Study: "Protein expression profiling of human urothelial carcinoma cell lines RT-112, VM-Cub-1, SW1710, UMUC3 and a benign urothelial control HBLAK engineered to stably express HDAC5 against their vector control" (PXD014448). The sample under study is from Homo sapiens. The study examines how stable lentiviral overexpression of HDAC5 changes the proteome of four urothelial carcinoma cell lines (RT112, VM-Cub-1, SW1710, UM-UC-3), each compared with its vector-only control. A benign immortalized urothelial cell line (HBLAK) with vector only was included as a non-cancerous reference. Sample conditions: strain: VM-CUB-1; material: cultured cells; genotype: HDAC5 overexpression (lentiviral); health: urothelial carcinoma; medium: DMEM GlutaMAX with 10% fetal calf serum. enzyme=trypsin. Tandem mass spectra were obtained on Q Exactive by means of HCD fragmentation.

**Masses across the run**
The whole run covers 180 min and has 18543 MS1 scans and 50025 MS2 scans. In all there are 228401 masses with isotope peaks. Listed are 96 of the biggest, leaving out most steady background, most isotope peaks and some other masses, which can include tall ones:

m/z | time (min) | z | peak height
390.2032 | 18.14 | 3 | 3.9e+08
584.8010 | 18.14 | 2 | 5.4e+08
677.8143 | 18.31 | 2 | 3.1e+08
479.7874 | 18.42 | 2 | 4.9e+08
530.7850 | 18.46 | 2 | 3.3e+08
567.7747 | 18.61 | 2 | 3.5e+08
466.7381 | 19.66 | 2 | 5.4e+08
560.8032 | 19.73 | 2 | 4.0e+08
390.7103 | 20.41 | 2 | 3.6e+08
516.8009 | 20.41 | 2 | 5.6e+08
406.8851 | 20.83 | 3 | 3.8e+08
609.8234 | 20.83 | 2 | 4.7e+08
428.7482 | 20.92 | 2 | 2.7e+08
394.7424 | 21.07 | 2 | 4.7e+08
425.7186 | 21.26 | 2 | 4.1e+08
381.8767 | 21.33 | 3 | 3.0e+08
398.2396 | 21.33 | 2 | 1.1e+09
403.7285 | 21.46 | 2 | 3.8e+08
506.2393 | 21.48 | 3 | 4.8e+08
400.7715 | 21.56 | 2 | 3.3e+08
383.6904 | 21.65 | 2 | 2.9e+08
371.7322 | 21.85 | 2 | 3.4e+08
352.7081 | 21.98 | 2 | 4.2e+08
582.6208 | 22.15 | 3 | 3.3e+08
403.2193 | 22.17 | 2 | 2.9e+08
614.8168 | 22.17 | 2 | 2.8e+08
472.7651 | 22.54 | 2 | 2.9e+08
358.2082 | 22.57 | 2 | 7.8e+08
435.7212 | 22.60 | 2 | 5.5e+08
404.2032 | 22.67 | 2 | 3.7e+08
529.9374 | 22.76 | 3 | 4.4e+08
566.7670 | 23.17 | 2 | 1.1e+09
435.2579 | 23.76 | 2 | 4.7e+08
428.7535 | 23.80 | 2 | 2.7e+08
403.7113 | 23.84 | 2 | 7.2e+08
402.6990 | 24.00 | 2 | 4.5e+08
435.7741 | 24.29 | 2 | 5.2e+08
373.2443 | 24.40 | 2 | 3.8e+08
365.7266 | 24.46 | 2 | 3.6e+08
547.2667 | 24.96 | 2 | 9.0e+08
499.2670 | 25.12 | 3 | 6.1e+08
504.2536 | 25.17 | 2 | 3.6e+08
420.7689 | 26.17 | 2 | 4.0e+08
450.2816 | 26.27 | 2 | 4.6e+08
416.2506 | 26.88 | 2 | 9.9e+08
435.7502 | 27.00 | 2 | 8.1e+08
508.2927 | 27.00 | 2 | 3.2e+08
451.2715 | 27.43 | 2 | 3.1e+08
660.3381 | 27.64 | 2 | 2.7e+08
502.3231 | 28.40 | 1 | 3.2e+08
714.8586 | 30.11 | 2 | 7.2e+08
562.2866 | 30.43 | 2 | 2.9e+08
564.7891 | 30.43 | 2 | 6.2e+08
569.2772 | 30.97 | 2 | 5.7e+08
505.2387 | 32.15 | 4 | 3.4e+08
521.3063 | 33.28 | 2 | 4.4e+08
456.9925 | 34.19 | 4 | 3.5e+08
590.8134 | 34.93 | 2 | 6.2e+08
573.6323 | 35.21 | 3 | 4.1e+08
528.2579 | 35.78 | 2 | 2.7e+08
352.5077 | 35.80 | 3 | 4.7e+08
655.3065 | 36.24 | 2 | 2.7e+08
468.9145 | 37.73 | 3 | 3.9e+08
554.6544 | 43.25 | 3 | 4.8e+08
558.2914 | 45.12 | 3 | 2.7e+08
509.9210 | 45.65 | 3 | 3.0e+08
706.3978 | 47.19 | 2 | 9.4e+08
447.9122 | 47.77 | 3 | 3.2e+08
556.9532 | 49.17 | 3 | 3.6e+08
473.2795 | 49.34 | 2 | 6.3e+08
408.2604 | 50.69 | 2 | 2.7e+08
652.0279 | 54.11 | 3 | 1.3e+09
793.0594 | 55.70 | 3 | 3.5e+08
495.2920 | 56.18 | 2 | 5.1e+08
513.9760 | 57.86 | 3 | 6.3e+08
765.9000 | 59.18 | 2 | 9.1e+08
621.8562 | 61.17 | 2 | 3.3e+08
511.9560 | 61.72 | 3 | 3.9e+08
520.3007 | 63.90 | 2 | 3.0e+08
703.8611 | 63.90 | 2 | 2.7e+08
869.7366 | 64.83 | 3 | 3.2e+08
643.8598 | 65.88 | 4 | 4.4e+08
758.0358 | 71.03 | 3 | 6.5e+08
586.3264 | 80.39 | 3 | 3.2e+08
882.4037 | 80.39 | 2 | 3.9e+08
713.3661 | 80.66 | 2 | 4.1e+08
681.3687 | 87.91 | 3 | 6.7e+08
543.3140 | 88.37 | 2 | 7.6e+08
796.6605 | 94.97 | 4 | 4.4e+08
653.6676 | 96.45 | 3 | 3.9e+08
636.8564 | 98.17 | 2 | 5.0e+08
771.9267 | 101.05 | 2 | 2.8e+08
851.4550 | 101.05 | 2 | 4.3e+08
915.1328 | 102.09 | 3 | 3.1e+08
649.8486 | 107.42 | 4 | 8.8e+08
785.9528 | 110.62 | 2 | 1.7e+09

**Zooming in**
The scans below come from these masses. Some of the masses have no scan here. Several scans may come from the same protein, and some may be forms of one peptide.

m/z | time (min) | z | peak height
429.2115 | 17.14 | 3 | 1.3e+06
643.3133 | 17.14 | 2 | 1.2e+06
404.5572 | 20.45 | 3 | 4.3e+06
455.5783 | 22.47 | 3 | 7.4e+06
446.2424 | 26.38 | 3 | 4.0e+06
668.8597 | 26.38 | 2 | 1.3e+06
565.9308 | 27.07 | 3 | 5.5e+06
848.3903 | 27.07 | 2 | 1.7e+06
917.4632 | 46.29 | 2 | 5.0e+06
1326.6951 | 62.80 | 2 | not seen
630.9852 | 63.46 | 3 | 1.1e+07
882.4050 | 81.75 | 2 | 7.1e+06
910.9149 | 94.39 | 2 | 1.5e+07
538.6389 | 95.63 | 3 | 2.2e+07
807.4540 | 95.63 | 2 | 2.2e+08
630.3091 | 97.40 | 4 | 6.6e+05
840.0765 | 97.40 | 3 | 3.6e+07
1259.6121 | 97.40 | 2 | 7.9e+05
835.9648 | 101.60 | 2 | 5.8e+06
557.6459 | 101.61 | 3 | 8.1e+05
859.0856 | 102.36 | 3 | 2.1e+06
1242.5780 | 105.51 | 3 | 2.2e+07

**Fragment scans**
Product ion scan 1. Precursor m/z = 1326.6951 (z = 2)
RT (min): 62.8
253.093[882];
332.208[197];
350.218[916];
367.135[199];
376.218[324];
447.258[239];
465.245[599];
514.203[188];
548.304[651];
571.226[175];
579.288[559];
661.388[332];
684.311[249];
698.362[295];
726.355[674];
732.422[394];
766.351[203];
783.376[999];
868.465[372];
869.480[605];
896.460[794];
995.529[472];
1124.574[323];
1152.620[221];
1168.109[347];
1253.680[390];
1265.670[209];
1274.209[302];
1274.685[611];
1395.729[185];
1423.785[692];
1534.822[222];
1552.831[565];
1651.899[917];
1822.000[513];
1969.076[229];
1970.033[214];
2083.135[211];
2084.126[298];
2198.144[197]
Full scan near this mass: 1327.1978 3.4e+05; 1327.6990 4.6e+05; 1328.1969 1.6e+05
Plausible peptides: not identified

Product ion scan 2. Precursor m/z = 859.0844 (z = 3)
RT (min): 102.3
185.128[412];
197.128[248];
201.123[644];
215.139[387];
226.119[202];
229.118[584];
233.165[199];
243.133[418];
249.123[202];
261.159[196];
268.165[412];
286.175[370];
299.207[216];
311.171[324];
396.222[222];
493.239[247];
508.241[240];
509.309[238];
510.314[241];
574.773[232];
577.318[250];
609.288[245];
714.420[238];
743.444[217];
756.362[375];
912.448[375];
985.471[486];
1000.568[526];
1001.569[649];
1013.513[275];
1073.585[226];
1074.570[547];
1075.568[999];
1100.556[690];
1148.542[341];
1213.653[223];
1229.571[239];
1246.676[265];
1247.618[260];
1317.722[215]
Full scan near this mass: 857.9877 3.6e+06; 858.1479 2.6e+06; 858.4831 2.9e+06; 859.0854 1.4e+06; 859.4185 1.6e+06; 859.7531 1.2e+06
Plausible peptides: {"[Carbamidomethyl]-IKWGDAGAEYVVESTGVFTTMEK": "very low, 20%", "IK[Carbamidomethyl]WGDAGAEYVVESTGVFTTMEK": "very low, 15%"}
Assignments, assuming the first:
b2 299.207
b9 2+ 493.239
y4 508.241
b10 2+ 574.773
y5 609.288
y6 756.362
y8 912.448
b9 985.471
y9 1013.513
b10 1148.542
y11 1229.571
b11 1247.618

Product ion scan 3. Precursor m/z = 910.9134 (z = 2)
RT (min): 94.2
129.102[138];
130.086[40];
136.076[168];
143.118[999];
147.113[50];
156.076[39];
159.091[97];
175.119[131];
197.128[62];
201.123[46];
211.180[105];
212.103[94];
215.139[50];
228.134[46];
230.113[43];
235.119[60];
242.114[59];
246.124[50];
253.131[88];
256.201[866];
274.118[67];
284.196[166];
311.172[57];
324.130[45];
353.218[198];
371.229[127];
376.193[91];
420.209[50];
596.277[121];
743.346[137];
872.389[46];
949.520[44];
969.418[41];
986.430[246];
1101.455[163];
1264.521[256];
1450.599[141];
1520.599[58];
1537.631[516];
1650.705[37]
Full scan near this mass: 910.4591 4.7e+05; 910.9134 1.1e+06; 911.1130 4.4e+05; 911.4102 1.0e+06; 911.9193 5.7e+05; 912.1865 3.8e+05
Plausible peptides: {"[Carbamidomethyl]-LISWYDNEFGYSNR": "moderate, 75%"}
Assignments:
imm(Y) 136.076
a1 143.118
imm(W) 159.091
y1 175.119
internal IS 201.123
internal SW-CO 246.124
a2 256.201
internal SW 274.118
b2 284.196
b3-H2O 353.218
b3 371.229
y3 376.193
y5 596.277
y6 743.346
y7 872.389
y8 986.430
y9 1101.455
y10 1264.521
y11 1450.599
y12-NH3 1520.599
y12 1537.631
y13 1650.705

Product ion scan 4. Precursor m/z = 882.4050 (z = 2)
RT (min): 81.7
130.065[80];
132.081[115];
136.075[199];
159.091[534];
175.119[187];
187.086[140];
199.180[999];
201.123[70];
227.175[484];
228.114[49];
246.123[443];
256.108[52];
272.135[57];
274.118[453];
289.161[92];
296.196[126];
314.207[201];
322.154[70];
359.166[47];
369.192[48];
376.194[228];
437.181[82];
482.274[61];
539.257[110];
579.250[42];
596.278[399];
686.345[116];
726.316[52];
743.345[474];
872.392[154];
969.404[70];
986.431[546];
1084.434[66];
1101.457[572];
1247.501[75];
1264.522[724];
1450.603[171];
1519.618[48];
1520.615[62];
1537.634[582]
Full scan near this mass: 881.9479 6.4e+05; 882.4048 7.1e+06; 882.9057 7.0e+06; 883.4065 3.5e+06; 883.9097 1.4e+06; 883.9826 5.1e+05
Plausible peptides: {"LISWYDNEFGYSNR": "very high, 99%"}
Assignments:
imm(Y) 136.075
imm(W) 159.091
y1 175.119
a2 199.180
internal IS 201.123
b2 227.175
internal SW-CO 246.123
internal SW-H2O 256.108
y2-NH3 272.135
internal SW 274.118
y2 289.161
b3-H2O 296.196
b3 314.207
y3-NH3 359.166
y3 376.194
internal SWY 437.181
b4-H2O 482.274
y4 539.257
y5-NH3 579.250
y5 596.278
y6-NH3 726.316
y6 743.345
y7 872.392
y8-NH3 969.404
y8 986.431
y9-NH3 1084.434
y9 1101.457
y10-NH3 1247.501
y10 1264.522
y11 1450.603
y12-H2O 1519.618
y12-NH3 1520.615
y12 1537.634

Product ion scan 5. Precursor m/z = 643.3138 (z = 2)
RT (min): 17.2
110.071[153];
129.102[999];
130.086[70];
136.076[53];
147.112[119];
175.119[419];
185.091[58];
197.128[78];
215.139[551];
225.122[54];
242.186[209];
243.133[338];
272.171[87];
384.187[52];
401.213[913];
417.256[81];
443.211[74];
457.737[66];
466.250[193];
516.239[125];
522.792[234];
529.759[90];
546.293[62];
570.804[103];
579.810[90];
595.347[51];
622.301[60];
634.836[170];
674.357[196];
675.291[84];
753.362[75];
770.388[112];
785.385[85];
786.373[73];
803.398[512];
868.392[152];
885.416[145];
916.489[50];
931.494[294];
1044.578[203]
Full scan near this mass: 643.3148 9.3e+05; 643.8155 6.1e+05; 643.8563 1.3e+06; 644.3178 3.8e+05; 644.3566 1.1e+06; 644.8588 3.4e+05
Plausible peptides: {"RRNDLDDPER": "high, 90%"}
Assignments:
y1 175.119
y3-NH3 384.187
y3 401.213
b7 2+ 443.211
y4 516.239
b6-NH3 753.362
b6 770.388
b7-NH3 868.392
b7 885.416
Probable co-eluting peptide: EILKEQENRK, 2+, precursor 643.86. Ions: y1 147.112, b2 243.133, y3 417.256, y5 674.357, y6 803.398, y7 931.494, y8 1044.578

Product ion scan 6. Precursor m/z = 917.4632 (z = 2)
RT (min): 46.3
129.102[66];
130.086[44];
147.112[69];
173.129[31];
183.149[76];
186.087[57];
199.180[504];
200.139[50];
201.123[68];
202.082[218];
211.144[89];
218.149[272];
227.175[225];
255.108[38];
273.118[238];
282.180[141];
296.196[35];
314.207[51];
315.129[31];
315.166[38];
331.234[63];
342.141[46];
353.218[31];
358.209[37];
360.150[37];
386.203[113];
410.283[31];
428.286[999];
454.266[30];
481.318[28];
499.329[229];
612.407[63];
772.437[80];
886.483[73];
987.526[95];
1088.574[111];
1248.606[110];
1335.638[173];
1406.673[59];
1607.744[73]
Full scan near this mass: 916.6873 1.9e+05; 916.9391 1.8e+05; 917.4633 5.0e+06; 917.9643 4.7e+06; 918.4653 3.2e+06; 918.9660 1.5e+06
Plausible peptides: {"IISNASC[Carbamidomethyl]TTNC[Carbamidomethyl]LAPLAK": "very high, 99%"}
Assignments:
y1-H2O 129.102
y1-NH3 130.086
y1 147.112
internal PL-CO 183.149
internal NA 186.087
a2 199.180
y2-H2O 200.139
y2-NH3 201.123
internal SN 202.082
internal PL 211.144
y2 218.149
b2 227.175
internal SNA-H2O 255.108
internal SNA 273.118
internal LAP 282.180
b3-H2O 296.196
b3 314.207
internal ISN 315.166
y3 331.234
internal APLA 353.218
internal SNAS 360.150
internal ISNA 386.203
y4 428.286
y6 612.407
y7 772.437
y8 886.483
y9 987.526
y10 1088.574
y11 1248.606
y12 1335.638
y13 1406.673
y15 1607.744

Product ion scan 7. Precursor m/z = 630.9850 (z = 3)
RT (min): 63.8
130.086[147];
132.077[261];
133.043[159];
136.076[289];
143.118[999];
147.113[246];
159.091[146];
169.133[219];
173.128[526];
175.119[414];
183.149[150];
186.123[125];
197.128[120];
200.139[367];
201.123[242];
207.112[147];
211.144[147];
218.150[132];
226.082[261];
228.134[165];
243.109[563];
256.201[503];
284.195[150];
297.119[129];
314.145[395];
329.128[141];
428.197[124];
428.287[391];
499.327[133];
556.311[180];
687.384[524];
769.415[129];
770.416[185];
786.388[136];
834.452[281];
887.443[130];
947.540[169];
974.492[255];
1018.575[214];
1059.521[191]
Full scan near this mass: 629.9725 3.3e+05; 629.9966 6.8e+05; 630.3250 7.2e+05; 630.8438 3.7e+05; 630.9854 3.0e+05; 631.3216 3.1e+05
Plausible peptides: {"[Carbamidomethyl]-IISNASC[Carbamidomethyl]TTNC[Carbamidomethyl]LAPLAK": "low, 40%"}
Assignments:
y1-NH3 130.086
imm(C(cam)) 133.043
a1 143.118
y1 147.113
y2-H2O 200.139
y2-NH3 201.123
y2 218.150
a2 256.201
b2 284.195
y4 428.287
y5 499.327
b5 556.311

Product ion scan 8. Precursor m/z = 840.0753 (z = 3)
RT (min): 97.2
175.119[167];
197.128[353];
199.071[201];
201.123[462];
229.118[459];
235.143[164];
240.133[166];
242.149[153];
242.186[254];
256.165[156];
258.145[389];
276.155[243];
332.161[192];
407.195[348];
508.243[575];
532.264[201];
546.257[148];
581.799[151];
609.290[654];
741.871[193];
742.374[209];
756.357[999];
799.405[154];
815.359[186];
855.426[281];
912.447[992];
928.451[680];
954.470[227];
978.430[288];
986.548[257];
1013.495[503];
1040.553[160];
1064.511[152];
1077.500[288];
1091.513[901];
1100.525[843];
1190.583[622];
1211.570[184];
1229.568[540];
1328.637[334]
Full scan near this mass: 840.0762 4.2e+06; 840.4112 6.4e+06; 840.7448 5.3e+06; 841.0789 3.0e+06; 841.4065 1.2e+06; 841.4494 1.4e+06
Plausible peptides: {"IKWGDAGAEYVVESTGVFTTMEK": "very high, 99%"}
Assignments:
internal VE-CO 201.123
internal VE 229.118
b2 242.186
y2-H2O 258.145
y2 276.155
y3 407.195
y4 508.243
b10 2+ 546.257
y5 609.290
y6 756.357
b8 799.405
y7 855.426
y8 912.447
b9 928.451
y9 1013.495
b10 1091.513
y10 1100.525
b11 1190.583
y11 1229.568
y12 1328.637

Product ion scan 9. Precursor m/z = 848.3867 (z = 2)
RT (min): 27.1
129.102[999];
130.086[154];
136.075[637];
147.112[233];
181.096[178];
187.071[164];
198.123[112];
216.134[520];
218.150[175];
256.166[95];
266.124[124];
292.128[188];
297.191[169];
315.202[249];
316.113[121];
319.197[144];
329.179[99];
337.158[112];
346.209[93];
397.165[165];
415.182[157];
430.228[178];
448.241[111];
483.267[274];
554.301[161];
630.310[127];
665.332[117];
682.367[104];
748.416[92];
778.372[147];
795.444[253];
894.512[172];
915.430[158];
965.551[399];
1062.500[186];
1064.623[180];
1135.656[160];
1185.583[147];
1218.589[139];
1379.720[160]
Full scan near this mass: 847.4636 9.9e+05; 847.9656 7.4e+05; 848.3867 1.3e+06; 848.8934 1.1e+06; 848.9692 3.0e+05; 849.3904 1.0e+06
Plausible peptides: {"GEYQGVFHC[Carbamidomethyl]AVETAK": "high, 90%"}
Assignments:
y1-H2O 129.102
y1-NH3 130.086
imm(Y) 136.075
y1 147.112
b2 187.071
y2 218.150
y3 319.197
y4-H2O 430.228
y4 448.241
y7 778.372
y8 915.430
y9 1062.500
y11 1218.589
Probable co-eluting peptide: SKVDEAVAVLQAHQAK, 2+, precursor 847.46. Ions: b2 216.134, b3 315.202, y3 346.209, y4 483.267, y5 554.301, b6 630.310, y7 795.444, y8 894.512, y9 965.551, y10 1064.623, y11 1135.656, y13 1379.720

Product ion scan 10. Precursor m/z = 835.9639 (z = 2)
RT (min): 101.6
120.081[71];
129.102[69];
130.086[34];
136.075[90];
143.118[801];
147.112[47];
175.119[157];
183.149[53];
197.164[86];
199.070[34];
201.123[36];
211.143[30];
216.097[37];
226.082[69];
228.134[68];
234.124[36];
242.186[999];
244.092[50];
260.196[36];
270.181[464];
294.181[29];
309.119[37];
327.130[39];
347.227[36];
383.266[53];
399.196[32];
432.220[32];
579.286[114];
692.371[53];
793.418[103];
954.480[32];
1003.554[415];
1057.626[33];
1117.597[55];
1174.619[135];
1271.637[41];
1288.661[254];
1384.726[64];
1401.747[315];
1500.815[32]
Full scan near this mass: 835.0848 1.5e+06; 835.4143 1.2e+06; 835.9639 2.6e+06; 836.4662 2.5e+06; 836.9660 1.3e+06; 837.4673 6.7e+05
Plausible peptides: {"[Carbamidomethyl]-LVINGNPITIFQER": "high, 85%"}
Assignments:
imm(F) 120.081
a1 143.118
y1 175.119
internal PI-CO 183.149
internal PI 211.143
internal IN 228.134
a2 242.186
b2 270.181
b3 383.266
internal INGN 399.196
y3 432.220
y4 579.286
y5 692.371
y6 793.418
y8 1003.554
y9 1117.597
y10 1174.619
y11-NH3 1271.637
y11 1288.661
y12-NH3 1384.726
y12 1401.747
y13 1500.815

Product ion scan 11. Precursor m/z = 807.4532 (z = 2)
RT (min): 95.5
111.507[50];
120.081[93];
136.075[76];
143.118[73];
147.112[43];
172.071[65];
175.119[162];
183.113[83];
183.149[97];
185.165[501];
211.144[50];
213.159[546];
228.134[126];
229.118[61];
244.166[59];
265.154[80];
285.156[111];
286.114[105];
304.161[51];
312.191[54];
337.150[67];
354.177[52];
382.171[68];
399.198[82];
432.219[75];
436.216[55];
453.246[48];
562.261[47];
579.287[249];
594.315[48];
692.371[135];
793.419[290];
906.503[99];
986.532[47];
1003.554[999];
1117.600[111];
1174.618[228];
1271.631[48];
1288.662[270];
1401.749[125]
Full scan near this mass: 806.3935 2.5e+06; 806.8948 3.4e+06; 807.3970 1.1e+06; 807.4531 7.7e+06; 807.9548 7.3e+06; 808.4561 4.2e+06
Against scan 10, the neutral mass is about 57.02 Da lighter. The peaks in common include that scan's y4, y5, y6, y8, y9, y10, y11 and y12. Shifted by that mass: scan 10's b2 to 213.159.
Plausible peptides: {"LVINGNPITIFQER": "very high, 99%"}
Assignments:
imm(F) 120.081
internal NG 172.071
y1 175.119
internal PI-CO 183.149
a2 185.165
internal PI 211.144
b2 213.159
internal IN 228.134
internal ING 285.156
internal NGN 286.114
y2 304.161
internal PIT 312.191
internal INGN 399.198
y3 432.219
y4-NH3 562.261
y4 579.287
y5 692.371
y6 793.419
y7 906.503
y8-NH3 986.532
y8 1003.554
y9 1117.600
y10 1174.618
y11-NH3 1271.631
y11 1288.662
y12 1401.749

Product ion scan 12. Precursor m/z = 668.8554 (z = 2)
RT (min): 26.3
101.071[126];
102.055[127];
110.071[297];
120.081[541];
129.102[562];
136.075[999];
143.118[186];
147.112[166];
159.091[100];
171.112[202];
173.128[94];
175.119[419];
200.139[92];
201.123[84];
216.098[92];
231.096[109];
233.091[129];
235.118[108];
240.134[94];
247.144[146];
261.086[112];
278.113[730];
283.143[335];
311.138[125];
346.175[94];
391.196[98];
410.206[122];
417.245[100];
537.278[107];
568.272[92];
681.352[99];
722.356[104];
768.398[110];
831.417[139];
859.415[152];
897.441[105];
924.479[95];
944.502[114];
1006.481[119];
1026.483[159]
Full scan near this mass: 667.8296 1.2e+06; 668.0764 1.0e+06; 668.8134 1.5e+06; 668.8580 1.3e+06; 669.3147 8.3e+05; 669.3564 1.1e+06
Plausible peptides: {"VAELDKITYER": "high, 90%"}
Assignments:
imm(E) 102.055
imm(Y) 136.075
a2 143.118
b2 171.112
y1 175.119
y4 568.272
y5 681.352
y7 924.479

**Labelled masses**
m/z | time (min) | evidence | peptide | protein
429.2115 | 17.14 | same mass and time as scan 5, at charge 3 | RRNDLDDPER | SF3B3
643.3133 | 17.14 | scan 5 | RRNDLDDPER | SF3B3
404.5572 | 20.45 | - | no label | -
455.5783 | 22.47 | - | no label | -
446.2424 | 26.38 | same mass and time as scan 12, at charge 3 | VAELDKITYER | SMC4
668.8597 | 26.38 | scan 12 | VAELDKITYER | SMC4
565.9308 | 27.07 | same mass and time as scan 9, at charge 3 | GEYQGVFHC[Carbamidomethyl]AVETAK | SLC25A10
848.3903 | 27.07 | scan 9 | GEYQGVFHC[Carbamidomethyl]AVETAK | SLC25A10
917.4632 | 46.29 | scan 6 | IISNASC[Carbamidomethyl]TTNC[Carbamidomethyl]LAPLAK | GAPDH
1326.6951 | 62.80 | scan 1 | no label | -
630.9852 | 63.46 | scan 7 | [Carbamidomethyl]-IISNASC[Carbamidomethyl]TTNC[Carbamidomethyl]LAPLAK (only a guess) | GAPDH, if the peptide is right
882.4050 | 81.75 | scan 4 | LISWYDNEFGYSNR | GAPDH
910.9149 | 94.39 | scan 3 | [Carbamidomethyl]-LISWYDNEFGYSNR (uncertain) | GAPDH, if the peptide is right
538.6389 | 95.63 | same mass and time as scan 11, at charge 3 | LVINGNPITIFQER | GAPDH
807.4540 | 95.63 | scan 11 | LVINGNPITIFQER | GAPDH
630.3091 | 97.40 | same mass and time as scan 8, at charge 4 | IKWGDAGAEYVVESTGVFTTMEK | GAPDH
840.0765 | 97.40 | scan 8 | IKWGDAGAEYVVESTGVFTTMEK | GAPDH
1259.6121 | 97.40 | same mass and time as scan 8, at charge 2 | IKWGDAGAEYVVESTGVFTTMEK | GAPDH
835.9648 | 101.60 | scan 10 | [Carbamidomethyl]-LVINGNPITIFQER | GAPDH
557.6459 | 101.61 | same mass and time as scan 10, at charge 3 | [Carbamidomethyl]-LVINGNPITIFQER | GAPDH
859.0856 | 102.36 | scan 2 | [Carbamidomethyl]-IKWGDAGAEYVVESTGVFTTMEK (only a guess) | GAPDH, if the peptide is right
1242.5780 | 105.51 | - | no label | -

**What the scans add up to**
- Scans 4, 6, 8, 10 and 11: 4 peptides of Glyceraldehyde-3-phosphate dehydrogenase (GAPDH, P04406). These scans cover residues 67-80, 85-107, 146-162 and 310-323 of its 335 residues. Scans 2, 3 and 7 may belong here too.